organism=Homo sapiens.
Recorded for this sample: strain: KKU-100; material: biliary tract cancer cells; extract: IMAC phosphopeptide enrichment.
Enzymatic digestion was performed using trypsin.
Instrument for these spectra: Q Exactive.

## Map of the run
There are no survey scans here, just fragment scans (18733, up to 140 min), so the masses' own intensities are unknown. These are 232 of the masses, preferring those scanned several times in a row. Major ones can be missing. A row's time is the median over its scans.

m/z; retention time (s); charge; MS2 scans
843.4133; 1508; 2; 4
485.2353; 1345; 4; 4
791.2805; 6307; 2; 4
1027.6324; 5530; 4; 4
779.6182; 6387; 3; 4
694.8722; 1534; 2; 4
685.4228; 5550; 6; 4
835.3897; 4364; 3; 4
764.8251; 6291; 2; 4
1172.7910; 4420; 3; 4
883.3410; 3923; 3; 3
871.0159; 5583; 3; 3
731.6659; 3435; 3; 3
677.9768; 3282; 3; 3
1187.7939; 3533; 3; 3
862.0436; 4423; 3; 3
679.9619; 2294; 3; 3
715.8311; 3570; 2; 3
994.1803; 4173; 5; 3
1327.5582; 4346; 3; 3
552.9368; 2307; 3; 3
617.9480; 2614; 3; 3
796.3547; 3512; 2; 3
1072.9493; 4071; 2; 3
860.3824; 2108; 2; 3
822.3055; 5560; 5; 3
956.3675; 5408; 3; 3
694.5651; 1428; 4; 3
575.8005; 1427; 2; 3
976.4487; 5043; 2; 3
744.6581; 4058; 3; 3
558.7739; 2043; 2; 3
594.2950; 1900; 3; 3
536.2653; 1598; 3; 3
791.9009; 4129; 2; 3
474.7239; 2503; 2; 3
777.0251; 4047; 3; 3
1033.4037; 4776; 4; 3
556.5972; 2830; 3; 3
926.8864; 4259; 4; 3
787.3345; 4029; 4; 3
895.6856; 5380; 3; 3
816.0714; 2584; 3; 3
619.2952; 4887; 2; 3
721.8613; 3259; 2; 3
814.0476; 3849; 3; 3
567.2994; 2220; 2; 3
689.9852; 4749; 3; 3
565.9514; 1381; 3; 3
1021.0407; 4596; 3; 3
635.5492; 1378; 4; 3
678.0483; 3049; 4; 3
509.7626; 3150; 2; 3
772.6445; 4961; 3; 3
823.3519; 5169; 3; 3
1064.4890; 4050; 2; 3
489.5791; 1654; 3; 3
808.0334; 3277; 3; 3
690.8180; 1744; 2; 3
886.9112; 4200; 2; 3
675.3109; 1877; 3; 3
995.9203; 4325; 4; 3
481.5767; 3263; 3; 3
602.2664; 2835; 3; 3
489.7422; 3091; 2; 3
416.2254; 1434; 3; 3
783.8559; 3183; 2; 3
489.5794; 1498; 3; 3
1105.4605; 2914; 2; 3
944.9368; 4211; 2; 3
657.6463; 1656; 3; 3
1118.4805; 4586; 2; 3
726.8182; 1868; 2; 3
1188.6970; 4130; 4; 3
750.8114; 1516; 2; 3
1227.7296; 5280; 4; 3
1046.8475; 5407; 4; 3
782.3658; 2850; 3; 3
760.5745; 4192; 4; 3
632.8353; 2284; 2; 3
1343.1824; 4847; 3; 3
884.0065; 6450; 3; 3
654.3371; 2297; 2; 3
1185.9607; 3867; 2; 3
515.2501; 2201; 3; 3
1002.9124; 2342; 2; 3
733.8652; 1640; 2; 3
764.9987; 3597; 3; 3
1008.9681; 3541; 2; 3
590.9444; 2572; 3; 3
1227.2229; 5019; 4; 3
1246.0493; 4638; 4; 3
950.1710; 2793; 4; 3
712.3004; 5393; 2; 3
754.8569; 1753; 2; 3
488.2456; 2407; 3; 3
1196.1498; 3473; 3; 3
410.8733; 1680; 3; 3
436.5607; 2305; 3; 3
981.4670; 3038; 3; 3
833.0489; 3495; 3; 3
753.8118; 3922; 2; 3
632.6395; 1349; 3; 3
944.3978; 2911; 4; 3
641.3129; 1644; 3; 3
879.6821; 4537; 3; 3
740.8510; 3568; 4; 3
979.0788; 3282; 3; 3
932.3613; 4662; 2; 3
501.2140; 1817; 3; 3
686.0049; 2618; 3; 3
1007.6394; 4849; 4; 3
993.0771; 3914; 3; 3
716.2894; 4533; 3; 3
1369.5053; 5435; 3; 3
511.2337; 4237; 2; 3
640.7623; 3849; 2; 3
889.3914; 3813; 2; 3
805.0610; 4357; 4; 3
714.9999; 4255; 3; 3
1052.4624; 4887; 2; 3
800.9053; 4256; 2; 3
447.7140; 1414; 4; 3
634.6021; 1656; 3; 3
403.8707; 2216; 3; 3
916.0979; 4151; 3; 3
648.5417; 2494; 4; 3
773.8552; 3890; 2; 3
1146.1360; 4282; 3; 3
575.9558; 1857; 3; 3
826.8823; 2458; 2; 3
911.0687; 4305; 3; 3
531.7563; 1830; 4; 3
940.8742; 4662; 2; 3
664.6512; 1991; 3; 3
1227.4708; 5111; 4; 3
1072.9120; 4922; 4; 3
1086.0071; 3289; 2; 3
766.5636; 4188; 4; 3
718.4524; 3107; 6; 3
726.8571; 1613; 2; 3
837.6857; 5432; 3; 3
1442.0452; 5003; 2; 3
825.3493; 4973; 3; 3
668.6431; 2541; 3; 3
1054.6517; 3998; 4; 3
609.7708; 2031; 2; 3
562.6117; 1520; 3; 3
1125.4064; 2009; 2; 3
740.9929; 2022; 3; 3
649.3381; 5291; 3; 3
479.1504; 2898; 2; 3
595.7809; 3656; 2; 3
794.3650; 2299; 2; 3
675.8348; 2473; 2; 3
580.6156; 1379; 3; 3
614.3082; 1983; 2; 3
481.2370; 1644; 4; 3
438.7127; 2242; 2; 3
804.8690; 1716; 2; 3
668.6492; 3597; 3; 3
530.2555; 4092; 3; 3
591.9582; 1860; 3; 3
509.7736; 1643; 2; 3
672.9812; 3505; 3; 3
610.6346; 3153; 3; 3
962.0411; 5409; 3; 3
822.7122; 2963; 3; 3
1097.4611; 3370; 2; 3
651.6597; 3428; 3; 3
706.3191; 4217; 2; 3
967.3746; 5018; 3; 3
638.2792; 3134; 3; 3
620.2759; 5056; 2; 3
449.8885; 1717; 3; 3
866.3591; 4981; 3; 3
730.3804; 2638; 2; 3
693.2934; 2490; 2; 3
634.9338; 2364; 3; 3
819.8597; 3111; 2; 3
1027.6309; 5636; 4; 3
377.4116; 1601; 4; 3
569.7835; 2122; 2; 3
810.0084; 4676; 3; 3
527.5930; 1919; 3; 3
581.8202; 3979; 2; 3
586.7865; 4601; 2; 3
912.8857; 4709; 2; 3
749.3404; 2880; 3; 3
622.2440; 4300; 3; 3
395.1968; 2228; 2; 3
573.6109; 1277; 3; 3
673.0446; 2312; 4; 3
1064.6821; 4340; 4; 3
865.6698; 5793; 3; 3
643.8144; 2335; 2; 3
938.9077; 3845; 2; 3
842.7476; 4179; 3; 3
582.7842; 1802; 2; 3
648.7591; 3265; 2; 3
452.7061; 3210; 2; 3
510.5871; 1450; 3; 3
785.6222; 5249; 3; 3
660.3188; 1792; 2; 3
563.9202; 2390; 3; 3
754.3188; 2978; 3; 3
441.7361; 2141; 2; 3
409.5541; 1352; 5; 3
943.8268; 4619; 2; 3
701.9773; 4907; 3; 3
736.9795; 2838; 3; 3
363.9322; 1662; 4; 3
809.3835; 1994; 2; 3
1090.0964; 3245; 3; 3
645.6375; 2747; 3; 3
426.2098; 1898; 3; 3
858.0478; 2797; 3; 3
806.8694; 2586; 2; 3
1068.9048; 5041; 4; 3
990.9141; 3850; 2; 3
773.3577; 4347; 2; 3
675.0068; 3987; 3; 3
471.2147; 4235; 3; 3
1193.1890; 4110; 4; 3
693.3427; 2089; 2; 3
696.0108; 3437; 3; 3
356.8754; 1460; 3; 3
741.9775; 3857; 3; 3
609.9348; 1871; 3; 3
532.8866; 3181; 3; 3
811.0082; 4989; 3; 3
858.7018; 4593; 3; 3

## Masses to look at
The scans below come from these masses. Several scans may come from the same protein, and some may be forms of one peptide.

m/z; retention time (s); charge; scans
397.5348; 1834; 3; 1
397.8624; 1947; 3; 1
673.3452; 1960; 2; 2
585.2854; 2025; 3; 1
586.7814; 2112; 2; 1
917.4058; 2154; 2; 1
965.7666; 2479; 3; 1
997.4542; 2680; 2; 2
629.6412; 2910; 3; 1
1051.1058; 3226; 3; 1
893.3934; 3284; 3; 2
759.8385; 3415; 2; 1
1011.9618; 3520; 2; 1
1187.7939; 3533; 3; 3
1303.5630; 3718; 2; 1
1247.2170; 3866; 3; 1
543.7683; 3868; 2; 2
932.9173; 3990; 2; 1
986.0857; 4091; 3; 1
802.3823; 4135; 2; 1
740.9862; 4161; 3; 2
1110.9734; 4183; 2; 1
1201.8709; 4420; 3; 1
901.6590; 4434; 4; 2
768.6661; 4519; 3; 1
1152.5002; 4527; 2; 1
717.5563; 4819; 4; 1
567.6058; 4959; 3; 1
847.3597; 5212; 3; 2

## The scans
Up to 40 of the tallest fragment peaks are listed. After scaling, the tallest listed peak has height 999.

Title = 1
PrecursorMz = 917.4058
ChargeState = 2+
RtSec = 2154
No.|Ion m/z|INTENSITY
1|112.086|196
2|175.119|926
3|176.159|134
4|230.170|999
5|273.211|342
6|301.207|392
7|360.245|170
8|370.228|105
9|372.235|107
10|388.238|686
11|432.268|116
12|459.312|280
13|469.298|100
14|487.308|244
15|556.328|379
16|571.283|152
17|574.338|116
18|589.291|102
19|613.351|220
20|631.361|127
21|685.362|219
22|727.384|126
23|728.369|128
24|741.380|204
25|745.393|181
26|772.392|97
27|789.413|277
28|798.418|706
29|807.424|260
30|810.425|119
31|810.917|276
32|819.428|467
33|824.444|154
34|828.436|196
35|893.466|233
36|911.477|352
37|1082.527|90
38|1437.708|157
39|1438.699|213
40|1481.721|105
Peak annotations: y1 = 175.12; y3 = 432.27; b1 = 301.21; b2 = 388.24; b3 = 487.31; b4 = 574.34; b5 = 631.36; y6-98 = 727.38; b2-18 = 370.23; b3-18 = 469.30; b4-18 = 556.33; b5-18 = 613.35; b7-18 = 824.44; b8-98 = 911.48; a1 = 273.21; a2 = 360.25; a3 = 459.31; imm(R-17) = 112.09; intact tag = 230.17
Possible sequences: {"(tmt)-ASVSGPNS(ph)PS(ph)ETRR": "tentative, 60%", "(tmt)-ASVS(ph)GPNS(ph)PSETRR": "doubtful, 35%"}

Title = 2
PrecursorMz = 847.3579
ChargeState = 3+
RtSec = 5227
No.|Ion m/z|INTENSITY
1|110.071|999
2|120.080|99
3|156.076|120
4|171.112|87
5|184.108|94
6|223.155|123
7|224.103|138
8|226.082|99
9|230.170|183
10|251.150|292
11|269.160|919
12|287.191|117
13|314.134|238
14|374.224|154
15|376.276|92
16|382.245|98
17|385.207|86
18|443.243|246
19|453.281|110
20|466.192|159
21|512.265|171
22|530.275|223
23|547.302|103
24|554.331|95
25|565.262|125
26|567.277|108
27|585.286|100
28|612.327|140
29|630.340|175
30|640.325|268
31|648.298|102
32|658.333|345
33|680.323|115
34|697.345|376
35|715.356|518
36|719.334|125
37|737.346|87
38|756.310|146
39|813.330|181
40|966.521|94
Peak annotations: y2 = 269.16; y3 = 382.25; y4 = 453.28; y5 = 554.33; y9 = 966.52; b1 = 287.19; b2 = 374.22; b5 = 756.31; b6 = 813.33; y2-18 = 251.15; y10-18^2 = 565.26; b3-98 = 443.24; b4-98 = 530.28; b5-98 = 658.33; b6-98 = 715.36; internal PTD = 314.13; internal PTDVTA = 585.29; imm(H) = 110.07; intact tag = 230.17
Possible sequences: {"(tmt)-GSS(ph)SQGPSQTS(ph)T(ph)PTDVTAIHL": "doubtful, 20%", "(tmt)-GSS(ph)SQGPS(ph)QTST(ph)PTDVTAIHL": "doubtful, 20%", "(tmt)-GSS(ph)SQGPSQT(ph)ST(ph)PTDVTAIHL": "doubtful, 15%", "(tmt)-GSSS(ph)QGPSQTS(ph)T(ph)PTDVTAIHL": "doubtful, 5%"}

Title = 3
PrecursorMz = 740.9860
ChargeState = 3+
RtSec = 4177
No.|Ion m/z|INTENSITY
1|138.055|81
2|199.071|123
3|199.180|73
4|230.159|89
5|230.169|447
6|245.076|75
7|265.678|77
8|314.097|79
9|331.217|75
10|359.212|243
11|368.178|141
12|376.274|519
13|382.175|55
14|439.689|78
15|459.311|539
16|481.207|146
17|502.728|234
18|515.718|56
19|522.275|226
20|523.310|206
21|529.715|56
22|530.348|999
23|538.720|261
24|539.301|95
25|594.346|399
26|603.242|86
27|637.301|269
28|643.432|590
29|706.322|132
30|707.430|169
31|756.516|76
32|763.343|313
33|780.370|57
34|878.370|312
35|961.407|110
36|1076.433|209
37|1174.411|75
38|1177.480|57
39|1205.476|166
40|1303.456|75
Peak annotations: y1 = 376.27; y2 = 523.31; y3 = 594.35; y4 = 707.43; b1 = 359.21; b2 = 522.28; b3 = 637.30; y2-64 = 459.31; y3-64 = 530.35; y4-64 = 643.43; y5-64 = 756.52; b4-98 = 706.32; b5-98 = 763.34; b6-98 = 878.37; b8-98 = 1174.41; b9-98 = 1303.46; a1 = 331.22; intact tag = 230.17
Possible sequences: {"(tmt)-EYDS(ph)GDT(ph)DEIIAM(ox)K(tmt)": "confident, 99%"}

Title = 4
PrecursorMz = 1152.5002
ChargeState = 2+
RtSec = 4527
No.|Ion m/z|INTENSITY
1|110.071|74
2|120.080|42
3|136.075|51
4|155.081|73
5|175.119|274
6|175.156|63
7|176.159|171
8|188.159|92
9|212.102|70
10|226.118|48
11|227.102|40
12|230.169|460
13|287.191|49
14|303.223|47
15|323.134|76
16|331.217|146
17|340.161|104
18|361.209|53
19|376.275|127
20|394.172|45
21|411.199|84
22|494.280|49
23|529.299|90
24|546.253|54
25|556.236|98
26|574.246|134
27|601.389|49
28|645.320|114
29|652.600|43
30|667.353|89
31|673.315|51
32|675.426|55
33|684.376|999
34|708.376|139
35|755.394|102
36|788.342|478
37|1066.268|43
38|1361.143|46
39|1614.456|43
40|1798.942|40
Peak annotations: y1 = 175.12; y6 = 684.38; b1 = 331.22; b2 = 574.25; b3 = 673.32; b4 = 788.34; y6-17 = 667.35; b2-18 = 556.24; a1 = 303.22; a2 = 546.25; a3 = 645.32; internal PN = 212.10; internal PNQ = 340.16; internal PNQA = 411.20; imm(F) = 120.08; imm(Y) = 136.08; intact tag = 230.17
Possible sequences: {"(tmt)-TY(ph)VDPFTY(ph)EDPNQAVR": "tentative, 55%", "(tmt)-TY(ph)VDPFT(ph)YEDPNQAVR": "doubtful, 35%"}

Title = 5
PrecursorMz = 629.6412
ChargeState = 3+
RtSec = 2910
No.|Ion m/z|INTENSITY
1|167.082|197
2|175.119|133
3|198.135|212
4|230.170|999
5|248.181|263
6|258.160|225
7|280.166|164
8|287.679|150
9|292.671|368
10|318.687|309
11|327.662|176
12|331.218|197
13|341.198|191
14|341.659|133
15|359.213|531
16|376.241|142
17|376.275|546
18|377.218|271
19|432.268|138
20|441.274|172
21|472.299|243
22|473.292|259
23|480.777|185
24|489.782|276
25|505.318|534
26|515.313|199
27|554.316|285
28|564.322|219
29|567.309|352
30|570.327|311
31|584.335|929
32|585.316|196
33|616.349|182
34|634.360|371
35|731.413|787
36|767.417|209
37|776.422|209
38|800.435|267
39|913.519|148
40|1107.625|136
Peak annotations: y1 = 376.28; y2 = 505.32; y3 = 634.36; y4 = 731.41; b1 = 359.21; b2 = 515.31; b2^2 = 258.16; b3^2 = 341.66; y3-18 = 616.35; y5-98 = 800.44; y6-98 = 913.52; y8-98 = 1107.63; y8-98^2 = 554.32; b3-98 = 584.34; b3-98^2 = 292.67; b4-98^2 = 341.20; a1 = 331.22; intact tag = 230.17
Possible sequences: {"(tmt)-ERS(ph)PPLS(ph)PEEK(tmt)": "confident, 99%"}

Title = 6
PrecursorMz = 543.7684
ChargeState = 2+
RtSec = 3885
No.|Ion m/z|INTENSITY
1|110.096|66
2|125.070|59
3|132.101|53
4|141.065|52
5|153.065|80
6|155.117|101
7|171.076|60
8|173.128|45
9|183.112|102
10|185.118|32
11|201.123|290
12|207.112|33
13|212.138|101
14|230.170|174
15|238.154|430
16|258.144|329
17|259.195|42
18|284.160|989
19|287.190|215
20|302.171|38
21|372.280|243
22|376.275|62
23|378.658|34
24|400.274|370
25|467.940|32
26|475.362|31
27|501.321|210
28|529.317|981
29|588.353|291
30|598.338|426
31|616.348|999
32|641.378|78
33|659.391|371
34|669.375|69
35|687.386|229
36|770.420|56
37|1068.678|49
Peak annotations: y1 = 132.10; b1 = 287.19; b2 = 400.27; b3 = 529.32; b4 = 616.35; b5 = 687.39; y2-98 = 201.12; y3-98 = 302.17; b4-18 = 598.34; b5-18 = 669.38; b6-18 = 770.42; a1 = 259.20; a2 = 372.28; a3 = 501.32; a4 = 588.35; a5 = 659.39; intact tag = 230.17
Possible sequences: {"(tmt)-GLESATS(ph)L": "leaning, 70%", "(tmt)-GLESAT(ph)SL": "doubtful, 25%"}

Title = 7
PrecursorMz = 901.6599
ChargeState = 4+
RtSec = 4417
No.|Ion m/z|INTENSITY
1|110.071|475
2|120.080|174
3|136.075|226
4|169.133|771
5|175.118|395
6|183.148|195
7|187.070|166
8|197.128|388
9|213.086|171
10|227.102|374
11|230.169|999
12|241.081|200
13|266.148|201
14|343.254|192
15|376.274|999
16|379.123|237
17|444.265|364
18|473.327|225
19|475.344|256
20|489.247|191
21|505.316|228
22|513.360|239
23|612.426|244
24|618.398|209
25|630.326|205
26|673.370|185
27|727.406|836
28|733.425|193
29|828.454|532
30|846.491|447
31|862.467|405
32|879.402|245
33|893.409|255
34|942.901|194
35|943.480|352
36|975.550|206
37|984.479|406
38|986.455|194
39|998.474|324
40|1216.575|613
Peak annotations: y1 = 175.12; y6 = 727.41; y7 = 828.45; y8 = 943.48; y11 = 1216.58; b2 = 444.27; b4 = 630.33; b8-98 = 986.46; intact tag = 230.17
Possible sequences: {"(tmt)-VDGET(ph)ASDSESRAES(ph)APLPVSADDTPEVLNR": "doubtful, 30%", "(tmt)-VDGET(ph)ASDSES(ph)RAESAPLPVSADDTPEVLNR": "doubtful, 20%", "(tmt)-VDGET(ph)ASDS(ph)ESRAESAPLPVSADDTPEVLNR": "doubtful, 20%"}

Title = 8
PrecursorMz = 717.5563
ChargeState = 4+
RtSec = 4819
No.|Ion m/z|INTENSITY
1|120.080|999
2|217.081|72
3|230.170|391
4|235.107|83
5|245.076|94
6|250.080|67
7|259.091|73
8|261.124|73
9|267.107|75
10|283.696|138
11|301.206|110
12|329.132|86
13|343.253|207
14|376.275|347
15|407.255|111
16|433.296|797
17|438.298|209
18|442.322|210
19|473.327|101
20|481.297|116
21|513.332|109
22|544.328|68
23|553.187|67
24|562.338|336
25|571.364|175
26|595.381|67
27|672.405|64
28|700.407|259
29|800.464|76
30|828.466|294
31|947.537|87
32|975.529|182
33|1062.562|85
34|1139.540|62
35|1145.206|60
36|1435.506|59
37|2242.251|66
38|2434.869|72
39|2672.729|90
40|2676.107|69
Peak annotations: y1 = 376.28; y2 = 433.30; y3 = 562.34; b1 = 343.25; b2 = 442.32; b3 = 571.36; b4 = 700.41; b5 = 828.47; b6 = 975.53; b7 = 1062.56; y3-18 = 544.33; a5 = 800.46; a6 = 947.54; internal DE-28 = 217.08; internal FS = 235.11; internal DE = 245.08; internal EE = 259.09; imm(F) = 120.08; intact tag = 230.17
Possible sequences: {"(tmt)-LVEEQFSSS(ph)S(ph)EEGDEDFEGK(tmt) picked at isotope +1": "doubtful, 35%", "(tmt)-LVEEQFSS(ph)S(ph)SEEGDEDFEGK(tmt) picked at isotope +1": "doubtful, 30%", "(tmt)-LVEEQFSS(ph)SS(ph)EEGDEDFEGK(tmt) picked at isotope +1": "doubtful, 30%"}

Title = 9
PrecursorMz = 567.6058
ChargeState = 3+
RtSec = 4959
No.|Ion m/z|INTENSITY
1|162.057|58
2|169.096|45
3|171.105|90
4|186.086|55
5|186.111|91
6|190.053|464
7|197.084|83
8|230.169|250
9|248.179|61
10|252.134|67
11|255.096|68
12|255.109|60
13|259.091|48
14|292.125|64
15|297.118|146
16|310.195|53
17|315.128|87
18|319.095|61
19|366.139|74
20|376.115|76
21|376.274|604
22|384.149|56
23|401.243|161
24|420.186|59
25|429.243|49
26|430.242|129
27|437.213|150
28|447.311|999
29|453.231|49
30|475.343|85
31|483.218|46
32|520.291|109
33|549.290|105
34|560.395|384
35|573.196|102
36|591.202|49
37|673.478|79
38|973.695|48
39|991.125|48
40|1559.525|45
Peak annotations: y1 = 376.27; y2 = 447.31; y3 = 560.40; y4 = 673.48; b1 = 190.05; b2 = 319.10; b3 = 376.12; b2-64 = 255.10; b5-98 = 573.20; a1 = 162.06; internal GQ = 186.09; internal EE = 259.09; internal EGQ-18 = 297.12; internal EGQ = 315.13; intact tag = 230.17
Possible sequences: {"(ac)-M(ox)EGQS(ph)VEELLAK(tmt)": "confident, 99%"}

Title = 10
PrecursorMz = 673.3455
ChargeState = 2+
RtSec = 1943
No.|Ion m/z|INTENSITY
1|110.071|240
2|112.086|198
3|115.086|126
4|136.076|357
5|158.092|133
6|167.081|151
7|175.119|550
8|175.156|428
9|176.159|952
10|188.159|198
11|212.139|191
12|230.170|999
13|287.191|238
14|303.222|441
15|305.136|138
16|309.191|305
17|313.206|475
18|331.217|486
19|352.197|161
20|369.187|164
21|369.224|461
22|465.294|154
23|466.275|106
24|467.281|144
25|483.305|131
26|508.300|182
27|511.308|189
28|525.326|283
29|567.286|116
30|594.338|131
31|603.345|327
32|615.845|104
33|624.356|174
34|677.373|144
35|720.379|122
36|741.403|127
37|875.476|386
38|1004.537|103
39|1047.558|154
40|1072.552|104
Peak annotations: y1 = 175.12; y3 = 369.22; y4 = 525.33; b1 = 331.22; y1-17 = 158.09; y3-17 = 352.20; y4-17 = 508.30; y6-17 = 720.38; b3-98 = 511.31; a1 = 303.22; precursor-98^2 = 624.36; internal PDR = 369.19; imm(R-17) = 112.09; intact tag = 230.17
Possible sequences: {"(tmt)-TPT(ph)PDRPPR": "fairly confident, 95%"}

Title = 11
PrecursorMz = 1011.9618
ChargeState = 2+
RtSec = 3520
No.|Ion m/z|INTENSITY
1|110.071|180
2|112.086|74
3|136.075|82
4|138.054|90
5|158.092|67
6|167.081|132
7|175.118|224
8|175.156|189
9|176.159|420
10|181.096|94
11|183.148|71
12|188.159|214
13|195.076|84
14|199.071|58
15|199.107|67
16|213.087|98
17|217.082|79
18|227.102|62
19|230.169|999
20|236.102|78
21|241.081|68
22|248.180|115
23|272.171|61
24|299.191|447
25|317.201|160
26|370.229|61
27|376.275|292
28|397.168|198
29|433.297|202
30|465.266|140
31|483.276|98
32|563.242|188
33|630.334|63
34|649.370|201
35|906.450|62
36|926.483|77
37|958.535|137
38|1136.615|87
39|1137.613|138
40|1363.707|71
Peak annotations: y1 = 376.28; y2 = 433.30; y4 = 649.37; y6 = 926.48; y8 = 1136.62; b1 = 397.17; b3-98 = 563.24; imm(Y) = 136.08; intact tag = 230.17
Possible sequences: {"(tmt)-S(ph)PS(ph)PEPIYNSEGK(tmt)": "confident, 99%"}

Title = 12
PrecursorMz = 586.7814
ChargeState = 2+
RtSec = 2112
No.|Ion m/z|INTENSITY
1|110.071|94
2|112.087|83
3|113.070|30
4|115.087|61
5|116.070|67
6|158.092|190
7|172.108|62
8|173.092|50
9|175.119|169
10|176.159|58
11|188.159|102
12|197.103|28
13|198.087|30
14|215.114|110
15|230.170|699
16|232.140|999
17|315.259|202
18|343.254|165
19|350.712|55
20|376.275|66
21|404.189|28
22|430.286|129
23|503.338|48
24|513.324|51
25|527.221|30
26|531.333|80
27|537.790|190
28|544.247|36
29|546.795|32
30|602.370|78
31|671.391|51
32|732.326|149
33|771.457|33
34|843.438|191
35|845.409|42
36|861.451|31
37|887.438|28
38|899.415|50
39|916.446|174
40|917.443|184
Peak annotations: y1 = 175.12; y2 = 232.14; y4 = 404.19; b1 = 343.25; b2 = 430.29; b3 = 531.33; b4 = 602.37; y1-17 = 158.09; y2-17 = 215.11; y6-98 = 544.25; y8-98 = 732.33; b3-18 = 513.32; b5-98 = 671.39; b7-98 = 843.44; a1 = 315.26; a3 = 503.34; precursor-98^2 = 537.79; internal TA = 173.09; imm(R-17) = 112.09; intact tag = 230.17
Possible sequences: {"(tmt)-ISTAS(ph)GDGR": "confident, 99%"}

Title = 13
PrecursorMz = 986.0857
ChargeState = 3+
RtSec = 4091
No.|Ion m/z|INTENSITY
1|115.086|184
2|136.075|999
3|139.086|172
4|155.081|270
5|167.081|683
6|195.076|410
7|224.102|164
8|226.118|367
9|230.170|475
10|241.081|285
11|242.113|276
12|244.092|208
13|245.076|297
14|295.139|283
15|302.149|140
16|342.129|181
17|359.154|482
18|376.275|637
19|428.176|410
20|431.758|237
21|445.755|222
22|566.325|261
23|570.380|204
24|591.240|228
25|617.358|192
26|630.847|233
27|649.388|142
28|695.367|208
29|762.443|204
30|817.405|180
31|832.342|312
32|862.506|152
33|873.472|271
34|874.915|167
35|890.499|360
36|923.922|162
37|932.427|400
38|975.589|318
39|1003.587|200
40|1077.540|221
Peak annotations: y3 = 359.15; b4 = 762.44; b5 = 890.50; b5^2 = 445.76; b6 = 1003.59; b7^2 = 566.33; b8^2 = 630.85; b9^2 = 695.37; b11^2 = 817.41; b12^2 = 874.92; b13^2 = 932.43; y2-18 = 244.09; y2-17 = 245.08; y3-17 = 342.13; y4-98 = 428.18; y5-98 = 591.24; y8-98 = 832.34; b3-17 = 617.36; b5-17 = 873.47; b13-17^2 = 923.92; a5 = 862.51; a6 = 975.59; internal PG = 155.08; internal PGS-18 = 224.10; internal PQ = 226.12; internal PGS = 242.11; imm(Y) = 136.08; intact tag = 230.17
Possible sequences: {"(tmt)-RTFQQIQEEEDDDYPGSYS(ph)PQD": "fairly confident, 95%"}

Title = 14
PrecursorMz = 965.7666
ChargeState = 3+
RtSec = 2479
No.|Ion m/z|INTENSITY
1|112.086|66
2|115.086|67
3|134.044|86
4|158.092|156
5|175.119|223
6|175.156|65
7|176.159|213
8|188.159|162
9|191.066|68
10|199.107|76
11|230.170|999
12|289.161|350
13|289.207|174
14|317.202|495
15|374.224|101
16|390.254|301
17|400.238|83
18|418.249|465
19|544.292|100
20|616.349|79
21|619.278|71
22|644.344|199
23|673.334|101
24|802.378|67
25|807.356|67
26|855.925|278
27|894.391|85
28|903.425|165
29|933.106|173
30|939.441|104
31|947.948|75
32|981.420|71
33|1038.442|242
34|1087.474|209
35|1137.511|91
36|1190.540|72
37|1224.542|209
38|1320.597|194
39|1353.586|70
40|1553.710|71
Peak annotations: y1 = 175.12; y3 = 289.16; y6 = 619.28; y8 = 807.36; y9 = 894.39; y10 = 981.42; y11 = 1038.44; y12 = 1137.51; y13 = 1224.54; y14 = 1353.59; y15^2 = 855.93; b1 = 317.20; b2 = 418.25; b4 = 644.34; b7 = 903.43; y1-17 = 158.09; y17-98^2 = 947.95; b2-18 = 400.24; b9-98 = 1087.47; a1 = 289.21; a2 = 390.25; a4 = 616.35; precursor-98^3 = 933.11; internal TP = 199.11; imm(R-17) = 112.09; intact tag = 230.17
Possible sequences: {"(tmt)-STPESGDS(ph)DK(tmt)ESVGSSSTSNEGGR": "confident, 99%"}

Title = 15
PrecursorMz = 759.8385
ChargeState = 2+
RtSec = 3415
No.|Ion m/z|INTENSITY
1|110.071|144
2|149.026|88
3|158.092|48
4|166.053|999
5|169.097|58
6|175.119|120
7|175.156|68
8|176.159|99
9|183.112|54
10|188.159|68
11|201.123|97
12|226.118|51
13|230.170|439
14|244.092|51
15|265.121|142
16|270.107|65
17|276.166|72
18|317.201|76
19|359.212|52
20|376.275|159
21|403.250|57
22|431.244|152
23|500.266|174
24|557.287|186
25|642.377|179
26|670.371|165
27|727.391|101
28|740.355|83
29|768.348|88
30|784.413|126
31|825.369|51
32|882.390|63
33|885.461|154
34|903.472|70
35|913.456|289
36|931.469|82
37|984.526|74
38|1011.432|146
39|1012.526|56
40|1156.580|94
Peak annotations: y1 = 166.05; y2 = 265.12; b1 = 317.20; b2 = 431.24; b5 = 768.35; b6 = 825.37; b7 = 882.39; b8 = 1011.43; y2-64 = 201.12; b3-98 = 500.27; b4-98 = 557.29; b5-98 = 670.37; b6-98 = 727.39; b7-98 = 784.41; b8-98 = 913.46; b9-98 = 1012.53; b11-98 = 1156.58; a2 = 403.25; a5 = 740.36; internal GGE = 244.09; intact tag = 230.17
Possible sequences: {"(tmt)-SNS(ph)GLGGEVSGVM(ox)": "confident, 99%"}

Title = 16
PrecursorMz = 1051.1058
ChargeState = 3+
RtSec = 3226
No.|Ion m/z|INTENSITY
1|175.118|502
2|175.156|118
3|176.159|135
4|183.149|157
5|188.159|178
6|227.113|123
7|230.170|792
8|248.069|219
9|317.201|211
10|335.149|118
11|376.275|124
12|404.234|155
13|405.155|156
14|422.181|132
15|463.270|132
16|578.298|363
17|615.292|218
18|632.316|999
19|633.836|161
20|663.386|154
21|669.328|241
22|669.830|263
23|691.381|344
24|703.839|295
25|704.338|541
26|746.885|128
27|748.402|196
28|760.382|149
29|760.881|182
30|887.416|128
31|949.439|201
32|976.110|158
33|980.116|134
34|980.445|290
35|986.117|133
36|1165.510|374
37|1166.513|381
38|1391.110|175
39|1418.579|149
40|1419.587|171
Peak annotations: y1 = 175.12; y2 = 335.15; y3 = 422.18; y5 = 632.32; y8 = 949.44; y10 = 1165.51; b1 = 317.20; b2 = 404.23; b4 = 578.30; b5 = 691.38; b6 = 748.40; b12^2 = 669.33; y3-17 = 405.16; y5-17 = 615.29; b13-98^2 = 703.84; b14-98^2 = 760.38; a3 = 463.27; a5 = 663.39; internal SC(cam) = 248.07; intact tag = 230.17; b12^2 iso1 = 669.83; b14-98^2 iso1 = 760.88; y10 iso1 = 1166.51
Possible sequences: {"(tmt)-SSSSLGSGSSRDS(ph)ISS(ph)DSETSEPLSC(cam)R": "tentative, 45%", "(tmt)-SSSSLGSGSSRDS(ph)IS(ph)SDSETSEPLSC(cam)R": "doubtful, 25%", "(tmt)-SSSSLGS(ph)GSSRDSISS(ph)DSETSEPLSC(cam)R": "doubtful, 10%", "(tmt)-SSSSLGS(ph)GSSRDSIS(ph)SDSETSEPLSC(cam)R": "doubtful, 5%"}

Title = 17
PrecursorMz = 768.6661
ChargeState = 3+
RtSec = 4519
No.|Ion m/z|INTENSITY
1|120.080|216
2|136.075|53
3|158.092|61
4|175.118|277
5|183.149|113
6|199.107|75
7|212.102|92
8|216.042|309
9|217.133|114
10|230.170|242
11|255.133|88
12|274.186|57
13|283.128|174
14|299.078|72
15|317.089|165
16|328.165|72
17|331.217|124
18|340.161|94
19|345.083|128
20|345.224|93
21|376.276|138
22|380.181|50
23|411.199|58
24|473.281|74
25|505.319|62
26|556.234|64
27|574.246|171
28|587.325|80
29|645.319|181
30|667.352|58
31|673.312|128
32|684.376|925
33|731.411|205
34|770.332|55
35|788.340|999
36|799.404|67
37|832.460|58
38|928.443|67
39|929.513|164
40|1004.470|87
Peak annotations: y1 = 175.12; y2 = 274.19; y3 = 345.22; y4 = 473.28; y5 = 587.33; y6 = 684.38; y7 = 799.40; y8 = 928.44; b1 = 331.22; b2 = 574.25; b3 = 673.31; b4 = 788.34; y1-17 = 158.09; y6-17 = 667.35; b2-18 = 556.23; b4-18 = 770.33; a3 = 645.32; internal PN = 212.10; internal T(ph)Y-28 = 317.09; internal PNQ = 340.16; internal T(ph)Y = 345.08; internal PNQA = 411.20; imm(F) = 120.08; imm(Y) = 136.08; imm(Y(ph)) = 216.04; intact tag = 230.17
Possible sequences: {"(tmt)-TY(ph)VDPFT(ph)YEDPNQAVR": "leaning, 65%", "(tmt)-TY(ph)VDPFTY(ph)EDPNQAVR": "doubtful, 30%"}

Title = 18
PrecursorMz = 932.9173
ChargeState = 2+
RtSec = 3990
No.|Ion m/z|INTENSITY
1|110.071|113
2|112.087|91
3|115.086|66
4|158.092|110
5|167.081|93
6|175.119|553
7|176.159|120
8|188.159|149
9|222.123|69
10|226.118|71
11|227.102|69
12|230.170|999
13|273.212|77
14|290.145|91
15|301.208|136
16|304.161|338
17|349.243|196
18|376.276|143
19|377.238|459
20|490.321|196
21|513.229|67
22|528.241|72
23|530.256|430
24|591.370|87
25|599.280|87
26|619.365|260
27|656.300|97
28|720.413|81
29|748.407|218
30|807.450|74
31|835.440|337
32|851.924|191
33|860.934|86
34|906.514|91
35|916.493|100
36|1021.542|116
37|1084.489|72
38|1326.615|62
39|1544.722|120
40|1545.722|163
Peak annotations: y1 = 175.12; y2 = 304.16; y4 = 530.26; b1 = 377.24; b2 = 490.32; b3 = 619.37; b4 = 748.41; b5 = 835.44; b7 = 1021.54; y1-17 = 158.09; y4-17 = 513.23; y5-98 = 599.28; b6-18 = 916.49; a1 = 349.24; a3 = 591.37; a4 = 720.41; internal PE = 227.10; imm(R-17) = 112.09; intact tag = 230.17
Possible sequences: {"(tmt)-FLEESVSM(ox)S(ph)PEER": "confident, 99%"}

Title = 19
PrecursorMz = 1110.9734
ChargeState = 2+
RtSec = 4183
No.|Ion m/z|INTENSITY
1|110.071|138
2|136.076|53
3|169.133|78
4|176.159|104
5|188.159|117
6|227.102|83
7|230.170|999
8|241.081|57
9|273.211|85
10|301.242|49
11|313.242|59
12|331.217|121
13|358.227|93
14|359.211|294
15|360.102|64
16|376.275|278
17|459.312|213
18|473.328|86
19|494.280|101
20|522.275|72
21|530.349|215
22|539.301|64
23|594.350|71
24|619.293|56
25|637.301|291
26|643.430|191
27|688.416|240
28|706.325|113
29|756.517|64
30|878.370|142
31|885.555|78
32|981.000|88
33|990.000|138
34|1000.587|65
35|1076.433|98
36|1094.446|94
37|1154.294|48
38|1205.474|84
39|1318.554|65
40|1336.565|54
The same neutral mass as scan 3, at another charge and at about the same time. Recurring here: that scan's b1, b2, b3, y1 and y3.
Peak annotations: y1 = 376.28; y3 = 594.35; b1 = 359.21; b2 = 522.28; b3 = 637.30; y2-64 = 459.31; y3-64 = 530.35; y4-64 = 643.43; y5-64 = 756.52; y6-64 = 885.56; y7-64 = 1000.59; b3-18 = 619.29; b4-98 = 706.33; b6-98 = 878.37; a1 = 331.22; a2 = 494.28; imm(Y) = 136.08; intact tag = 230.17
Possible sequences: {"(tmt)-EYDS(ph)GDT(ph)DEIIAM(ox)K(tmt)": "confident, 99%"}

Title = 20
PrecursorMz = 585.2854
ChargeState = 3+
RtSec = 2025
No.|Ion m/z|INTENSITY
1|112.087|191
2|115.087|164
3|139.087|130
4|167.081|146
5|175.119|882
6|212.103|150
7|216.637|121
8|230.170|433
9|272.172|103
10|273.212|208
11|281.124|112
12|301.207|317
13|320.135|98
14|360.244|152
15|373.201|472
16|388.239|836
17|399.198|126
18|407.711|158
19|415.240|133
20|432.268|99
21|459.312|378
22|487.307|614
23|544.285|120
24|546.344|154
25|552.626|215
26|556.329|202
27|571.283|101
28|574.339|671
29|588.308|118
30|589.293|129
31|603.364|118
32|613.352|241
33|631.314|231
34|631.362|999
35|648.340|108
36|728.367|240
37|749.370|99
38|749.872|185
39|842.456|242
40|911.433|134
Peak annotations: y1 = 175.12; y3 = 432.27; y3^2 = 216.64; y5 = 648.34; y6^2 = 373.20; b1 = 301.21; b2 = 388.24; b3 = 487.31; b4 = 574.34; b5 = 631.36; b7 = 842.46; y3-17 = 415.24; y4-17 = 544.29; y5-17 = 631.31; y6-17 = 728.37; y7-98^2 = 407.71; b4-18 = 556.33; b5-18 = 613.35; a1 = 273.21; a2 = 360.24; a3 = 459.31; a4 = 546.34; a5 = 603.36; precursor-98^3 = 552.63; internal PN = 212.10; internal PSETR = 571.28; imm(R-17) = 112.09; intact tag = 230.17
Possible sequences: {"(tmt)-ASVSGPNS(ph)PSETRR": "confident, 99%"}

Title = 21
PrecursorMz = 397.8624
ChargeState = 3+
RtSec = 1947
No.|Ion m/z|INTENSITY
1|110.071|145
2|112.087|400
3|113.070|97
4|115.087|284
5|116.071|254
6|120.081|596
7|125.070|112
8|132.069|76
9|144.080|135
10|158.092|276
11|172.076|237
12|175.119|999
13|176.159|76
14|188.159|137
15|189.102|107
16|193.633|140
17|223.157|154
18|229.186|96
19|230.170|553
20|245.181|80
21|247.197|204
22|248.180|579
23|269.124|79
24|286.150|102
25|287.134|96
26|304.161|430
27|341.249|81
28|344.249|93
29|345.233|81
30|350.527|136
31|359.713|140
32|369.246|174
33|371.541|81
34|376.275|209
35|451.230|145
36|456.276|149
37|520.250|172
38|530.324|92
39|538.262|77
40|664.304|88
Peak annotations: y1 = 175.12; y2 = 304.16; y3 = 451.23; y4 = 538.26; y1-17 = 158.09; y2-18 = 286.15; y2-17 = 287.13; y4-18 = 520.25; b2-17 = 456.28; imm(R-17) = 112.09; imm(F) = 120.08; intact tag = 230.17
Possible sequences: {"(tmt)-RST(ph)SFER": "tentative, 50%", "(tmt)-RSTS(ph)FER": "doubtful, 25%", "(tmt)-RS(ph)TSFER": "doubtful, 20%"}

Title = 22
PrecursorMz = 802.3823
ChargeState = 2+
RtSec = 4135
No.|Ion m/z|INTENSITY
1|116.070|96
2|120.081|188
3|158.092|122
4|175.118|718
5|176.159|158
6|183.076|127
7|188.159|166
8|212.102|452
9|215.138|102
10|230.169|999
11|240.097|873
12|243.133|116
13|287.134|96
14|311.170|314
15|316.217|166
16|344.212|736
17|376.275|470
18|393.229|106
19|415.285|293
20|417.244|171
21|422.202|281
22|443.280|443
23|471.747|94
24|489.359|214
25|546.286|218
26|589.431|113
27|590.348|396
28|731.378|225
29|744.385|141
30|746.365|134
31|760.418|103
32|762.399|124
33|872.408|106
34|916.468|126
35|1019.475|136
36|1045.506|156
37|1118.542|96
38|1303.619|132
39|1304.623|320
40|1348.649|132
Peak annotations: y1 = 175.12; y3 = 417.24; y4 = 546.29; y6 = 746.37; b1 = 344.21; b2 = 443.28; b3 = 590.35; y1-17 = 158.09; y2-17 = 287.13; b5-98 = 760.42; a1 = 316.22; a2 = 415.29; imm(F) = 120.08; intact tag = 230.17
Possible sequences: {"(tmt)-NVFTS(ph)AEELER": "leaning, 80%", "(tmt)-NVFT(ph)SAEELER": "doubtful, 15%"}

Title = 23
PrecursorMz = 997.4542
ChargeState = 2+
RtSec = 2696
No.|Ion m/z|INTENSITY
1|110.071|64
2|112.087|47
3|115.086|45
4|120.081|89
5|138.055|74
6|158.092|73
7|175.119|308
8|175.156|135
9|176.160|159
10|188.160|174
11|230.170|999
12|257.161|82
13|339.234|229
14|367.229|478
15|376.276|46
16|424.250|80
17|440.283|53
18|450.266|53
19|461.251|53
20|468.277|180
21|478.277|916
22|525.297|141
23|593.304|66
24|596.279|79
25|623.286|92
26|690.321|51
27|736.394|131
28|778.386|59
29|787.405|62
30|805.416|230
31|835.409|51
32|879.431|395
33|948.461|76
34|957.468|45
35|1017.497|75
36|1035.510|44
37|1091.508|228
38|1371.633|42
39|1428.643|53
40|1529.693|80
Peak annotations: y1 = 175.12; y4 = 478.28; y5 = 593.30; y7 = 778.39; y8 = 879.43; y10 = 1091.51; b1 = 367.23; b2 = 468.28; b3 = 525.30; b5 = 736.39; y1-17 = 158.09; y2-17 = 257.16; y4-17 = 461.25; y6-17 = 690.32; y13-98 = 1371.63; y14-98 = 1428.64; y15-98 = 1529.69; b2-18 = 450.27; b6-98 = 805.42; b8-98 = 1017.50; a1 = 339.23; a2 = 440.28; precursor-98^2 = 948.46; imm(H) = 110.07; imm(R-17) = 112.09; imm(F) = 120.08; intact tag = 230.17
Possible sequences: {"(tmt)-HTGPNS(ph)PDTANDGFVR": "confident, 99%"}

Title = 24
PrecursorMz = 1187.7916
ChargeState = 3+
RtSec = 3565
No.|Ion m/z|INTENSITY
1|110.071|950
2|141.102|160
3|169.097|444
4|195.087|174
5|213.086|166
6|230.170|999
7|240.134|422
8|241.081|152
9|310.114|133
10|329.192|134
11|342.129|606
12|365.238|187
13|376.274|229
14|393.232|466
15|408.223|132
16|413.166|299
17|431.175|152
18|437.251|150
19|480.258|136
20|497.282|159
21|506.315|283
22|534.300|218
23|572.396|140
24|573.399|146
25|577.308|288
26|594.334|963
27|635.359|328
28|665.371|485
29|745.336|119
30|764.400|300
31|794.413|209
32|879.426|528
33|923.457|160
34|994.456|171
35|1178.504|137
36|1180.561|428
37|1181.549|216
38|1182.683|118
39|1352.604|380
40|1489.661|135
Peak annotations: no assignments
Possible sequences: no reliable match

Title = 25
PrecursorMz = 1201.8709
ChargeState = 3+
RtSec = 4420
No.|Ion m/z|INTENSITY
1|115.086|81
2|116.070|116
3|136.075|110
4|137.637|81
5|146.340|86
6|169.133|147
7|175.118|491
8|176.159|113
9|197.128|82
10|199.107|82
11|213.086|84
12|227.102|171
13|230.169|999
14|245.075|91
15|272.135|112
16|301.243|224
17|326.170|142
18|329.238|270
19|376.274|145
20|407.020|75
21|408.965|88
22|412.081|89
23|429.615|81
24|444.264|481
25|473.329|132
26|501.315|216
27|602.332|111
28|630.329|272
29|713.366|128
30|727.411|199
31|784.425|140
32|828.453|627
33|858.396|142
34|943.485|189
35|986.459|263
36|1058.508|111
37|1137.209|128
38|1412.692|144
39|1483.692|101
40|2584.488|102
Peak annotations: y1 = 175.12; y4 = 501.32; y6 = 727.41; y7 = 828.45; y8 = 943.49; y9 = 1058.51; y13 = 1412.69; b1 = 329.24; b2 = 444.26; b4 = 630.33; y2-17 = 272.14; b5-98 = 713.37; b8-98 = 986.46; a1 = 301.24; a4 = 602.33; internal PV-28 = 169.13; internal PV = 197.13; internal TP = 199.11; internal PE = 227.10; internal PEV = 326.17; intact tag = 230.17
Possible sequences: {"(tmt)-VDGET(ph)ASDSESRAES(ph)APLPVSADDTPEVLNR": "doubtful, 20%", "(tmt)-VDGETAS(ph)DSESRAES(ph)APLPVSADDTPEVLNR": "doubtful, 15%", "(tmt)-VDGET(ph)ASDSES(ph)RAESAPLPVSADDTPEVLNR": "doubtful, 10%", "(tmt)-VDGETAS(ph)DSES(ph)RAESAPLPVSADDTPEVLNR": "doubtful, 10%"}

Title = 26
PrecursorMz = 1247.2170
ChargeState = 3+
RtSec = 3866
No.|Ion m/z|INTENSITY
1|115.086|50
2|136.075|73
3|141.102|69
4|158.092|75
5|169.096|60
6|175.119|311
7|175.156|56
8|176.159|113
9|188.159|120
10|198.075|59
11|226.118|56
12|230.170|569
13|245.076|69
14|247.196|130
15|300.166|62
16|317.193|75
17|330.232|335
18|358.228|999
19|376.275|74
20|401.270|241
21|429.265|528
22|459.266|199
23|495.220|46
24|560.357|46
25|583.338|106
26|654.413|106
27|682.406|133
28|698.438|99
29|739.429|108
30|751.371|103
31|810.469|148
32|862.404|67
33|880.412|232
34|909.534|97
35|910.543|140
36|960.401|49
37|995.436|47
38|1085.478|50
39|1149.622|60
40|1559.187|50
Peak annotations: y1 = 175.12; y3 = 317.19; y5 = 459.27; y7 = 751.37; y8 = 880.41; y9 = 995.44; b1 = 358.23; b2 = 429.27; b4 = 583.34; b5 = 682.41; b6 = 739.43; b7 = 810.47; b8 = 909.53; y1-17 = 158.09; y3-17 = 300.17; y8-18 = 862.40; b12-98 = 1149.62; a1 = 330.23; a2 = 401.27; a5 = 654.41; internal AP-28 = 141.10; internal AP = 169.10; internal APG = 226.12; internal ED = 245.08; imm(Y) = 136.08; intact tag = 230.17
Possible sequences: {"(tmt)-QAPGVGAVGGGS(ph)PEREEVGAGYNS(ph)EDEYEAAAAR": "tentative, 50%", "(tmt)-QAPGVGAVGGGS(ph)PEREEVGAGY(ph)NSEDEYEAAAAR": "doubtful, 35%"}

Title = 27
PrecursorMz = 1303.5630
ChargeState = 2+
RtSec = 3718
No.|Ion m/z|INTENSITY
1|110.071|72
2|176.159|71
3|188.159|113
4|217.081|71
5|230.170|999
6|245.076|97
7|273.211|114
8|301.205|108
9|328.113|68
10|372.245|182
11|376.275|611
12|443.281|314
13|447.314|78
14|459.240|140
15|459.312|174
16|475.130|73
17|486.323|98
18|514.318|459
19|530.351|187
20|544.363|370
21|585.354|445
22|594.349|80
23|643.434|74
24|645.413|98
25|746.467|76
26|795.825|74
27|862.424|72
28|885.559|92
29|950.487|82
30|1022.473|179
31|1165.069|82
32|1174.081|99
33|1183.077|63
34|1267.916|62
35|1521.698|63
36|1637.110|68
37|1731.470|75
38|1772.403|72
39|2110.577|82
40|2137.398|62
Against scan 3, the neutral mass is about 385.18 Da heavier. Shared peaks include that scan's y1 and y3. Moved by the same mass: scan 3's b3 to 1022.47 (b6 here).
Peak annotations: y1 = 376.28; y3 = 594.35; b2 = 459.24; b6 = 1022.47; y2-64 = 459.31; y3-64 = 530.35; y4-64 = 643.43; y6-64 = 885.56; intact tag = 230.17
Possible sequences: {"(tmt)-NDREYDS(ph)GDT(ph)DEIIAM(ox)K(tmt)": "fairly confident, 85%"}

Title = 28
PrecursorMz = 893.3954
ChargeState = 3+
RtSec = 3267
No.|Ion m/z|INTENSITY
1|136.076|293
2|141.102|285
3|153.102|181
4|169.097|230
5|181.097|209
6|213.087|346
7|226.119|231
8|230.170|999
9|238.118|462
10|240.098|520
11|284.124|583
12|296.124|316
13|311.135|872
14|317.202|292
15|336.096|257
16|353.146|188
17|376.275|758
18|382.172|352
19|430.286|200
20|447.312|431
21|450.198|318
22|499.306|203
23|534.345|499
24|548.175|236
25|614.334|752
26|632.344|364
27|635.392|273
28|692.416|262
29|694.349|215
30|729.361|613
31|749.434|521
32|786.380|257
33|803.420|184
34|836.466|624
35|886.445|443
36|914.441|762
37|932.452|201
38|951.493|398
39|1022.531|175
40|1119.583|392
Peak annotations: y1 = 376.28; y2 = 447.31; y3 = 534.35; y4 = 635.39; y5 = 692.42; y6 = 749.43; y7 = 836.47; y8 = 951.49; y9 = 1022.53; y10 = 1119.58; b1 = 317.20; b2 = 430.29; b3-98 = 499.31; b4-98 = 614.33; b5-98 = 729.36; b6-98 = 786.38; b7-98 = 914.44; internal PA-28 = 141.10; internal PA = 169.10; internal PD = 213.09; internal QP = 226.12; internal DPA = 284.12; internal PGT(ph) = 336.10; internal PGT(ph)PD = 548.18; intact tag = 230.17
Possible sequences: {"(tmt)-SLS(ph)DN(deam)GQPGT(ph)PDPADSGGTSAK(tmt)": "fairly confident, 90%"}

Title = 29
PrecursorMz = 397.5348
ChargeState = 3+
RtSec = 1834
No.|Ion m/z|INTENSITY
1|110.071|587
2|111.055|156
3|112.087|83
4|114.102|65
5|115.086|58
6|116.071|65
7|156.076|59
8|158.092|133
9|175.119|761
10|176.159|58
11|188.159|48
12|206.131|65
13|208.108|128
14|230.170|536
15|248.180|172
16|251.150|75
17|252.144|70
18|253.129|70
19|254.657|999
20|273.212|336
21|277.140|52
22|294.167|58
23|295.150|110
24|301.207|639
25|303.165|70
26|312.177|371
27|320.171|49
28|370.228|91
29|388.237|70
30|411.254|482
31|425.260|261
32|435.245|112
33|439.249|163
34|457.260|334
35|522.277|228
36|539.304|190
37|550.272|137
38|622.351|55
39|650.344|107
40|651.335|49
Peak annotations: y1 = 175.12; y2 = 312.18; y3 = 425.26; y4 = 539.30; b1 = 301.21; b2 = 388.24; y1-17 = 158.09; y2-18 = 294.17; y2-17 = 295.15; y4-17 = 522.28; b2-18 = 370.23; b3-98 = 457.26; a1 = 273.21; internal LH = 251.15; imm(H) = 110.07; imm(R-17) = 112.09; intact tag = 230.17
Possible sequences: {"(tmt)-ASS(ph)PNLHR": "fairly confident, 95%"}

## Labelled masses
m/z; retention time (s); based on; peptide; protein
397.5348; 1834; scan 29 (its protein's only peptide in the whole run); (tmt)-ASS(ph)PNLHR; NEK3 (rests on one peptide)
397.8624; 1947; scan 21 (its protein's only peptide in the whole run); (tmt)-RST(ph)SFER (site uncertain); EPB41L5 (rests on one peptide)
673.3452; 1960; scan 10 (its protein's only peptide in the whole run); (tmt)-TPT(ph)PDRPPR; DDIT4 (rests on one peptide)
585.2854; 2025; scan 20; (tmt)-ASVSGPNS(ph)PSETRR; MID1
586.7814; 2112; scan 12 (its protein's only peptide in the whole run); (tmt)-ISTAS(ph)GDGR; GNAS (rests on one peptide)
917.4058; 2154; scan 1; (tmt)-ASVSGPNS(ph)PS(ph)ETRR (site uncertain); MID1
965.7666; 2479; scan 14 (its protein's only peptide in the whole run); (tmt)-STPESGDS(ph)DK(tmt)ESVGSSSTSNEGGR; OTUD7B (rests on one peptide)
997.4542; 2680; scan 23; (tmt)-HTGPNS(ph)PDTANDGFVR; HNRNPH1 (or a close relative)
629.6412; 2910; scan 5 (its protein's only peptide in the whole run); (tmt)-ERS(ph)PPLS(ph)PEEK(tmt); AHI1 (rests on one peptide)
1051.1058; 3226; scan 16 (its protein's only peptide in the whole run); (tmt)-SSSSLGSGSSRDS(ph)ISS(ph)DSETSEPLSC(cam)R (site uncertain); KDM4A (rests on one peptide)
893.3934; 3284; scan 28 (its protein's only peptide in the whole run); (tmt)-SLS(ph)DN(deam)GQPGT(ph)PDPADSGGTSAK(tmt); UTP20 (rests on one peptide)
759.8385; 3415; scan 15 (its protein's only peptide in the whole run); (tmt)-SNS(ph)GLGGEVSGVM(ox); LIMD1 (rests on one peptide)
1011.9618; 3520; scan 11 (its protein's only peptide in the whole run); (tmt)-S(ph)PS(ph)PEPIYNSEGK(tmt); SF1 (or a close relative) (rests on one peptide)
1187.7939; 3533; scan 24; unlabelled; -
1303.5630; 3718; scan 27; (tmt)-NDREYDS(ph)GDT(ph)DEIIAM(ox)K(tmt); NOL8
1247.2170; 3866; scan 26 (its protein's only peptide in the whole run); (tmt)-QAPGVGAVGGGS(ph)PEREEVGAGYNS(ph)EDEYEAAAAR (site uncertain); OTUD5 (rests on one peptide)
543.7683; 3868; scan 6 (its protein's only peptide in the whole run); (tmt)-GLESATS(ph)L (site uncertain); RNASEH2A (rests on one peptide)
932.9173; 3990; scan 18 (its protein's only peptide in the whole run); (tmt)-FLEESVSM(ox)S(ph)PEER; UCHL3 (rests on one peptide)
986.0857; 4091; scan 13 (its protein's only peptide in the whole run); (tmt)-RTFQQIQEEEDDDYPGSYS(ph)PQD; RPRD1B (rests on one peptide)
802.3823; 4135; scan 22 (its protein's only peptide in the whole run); (tmt)-NVFTS(ph)AEELER (site uncertain); EVA1B (or a close relative) (rests on one peptide)
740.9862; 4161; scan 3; (tmt)-EYDS(ph)GDT(ph)DEIIAM(ox)K(tmt); NOL8
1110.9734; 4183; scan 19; (tmt)-EYDS(ph)GDT(ph)DEIIAM(ox)K(tmt); NOL8
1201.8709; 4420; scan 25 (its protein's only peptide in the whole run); (tmt)-VDGET(ph)ASDSESRAES(ph)APLPVSADDTPEVLNR (only a guess); CDS2, if the peptide is right (rests on one peptide)
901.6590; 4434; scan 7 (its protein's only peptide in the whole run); (tmt)-VDGET(ph)ASDSESRAES(ph)APLPVSADDTPEVLNR (only a guess); CDS2, if the peptide is right (rests on one peptide)
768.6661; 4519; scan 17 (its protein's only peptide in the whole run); (tmt)-TY(ph)VDPFT(ph)YEDPNQAVR (site uncertain); EPHA4 (rests on one peptide)
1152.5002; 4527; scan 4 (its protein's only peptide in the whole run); (tmt)-TY(ph)VDPFTY(ph)EDPNQAVR (site uncertain); EPHA4 (rests on one peptide)
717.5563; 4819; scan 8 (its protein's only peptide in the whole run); (tmt)-LVEEQFSSS(ph)S(ph)EEGDEDFEGK(tmt) picked at isotope +1 (site uncertain); NFXL1 (rests on one peptide)
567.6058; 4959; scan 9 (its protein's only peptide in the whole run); (ac)-M(ox)EGQS(ph)VEELLAK(tmt); RRS1 (rests on one peptide)
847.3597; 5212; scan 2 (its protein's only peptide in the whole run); (tmt)-GSS(ph)SQGPSQTS(ph)T(ph)PTDVTAIHL (only a guess); CCND3, if the peptide is right (rests on one peptide)

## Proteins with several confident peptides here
- Scans 3, 19 and 27: 2 peptides of Nucleolar protein 8 (NOL8, Q76FK4). These scans cover residues 372-388 of its 1167 residues.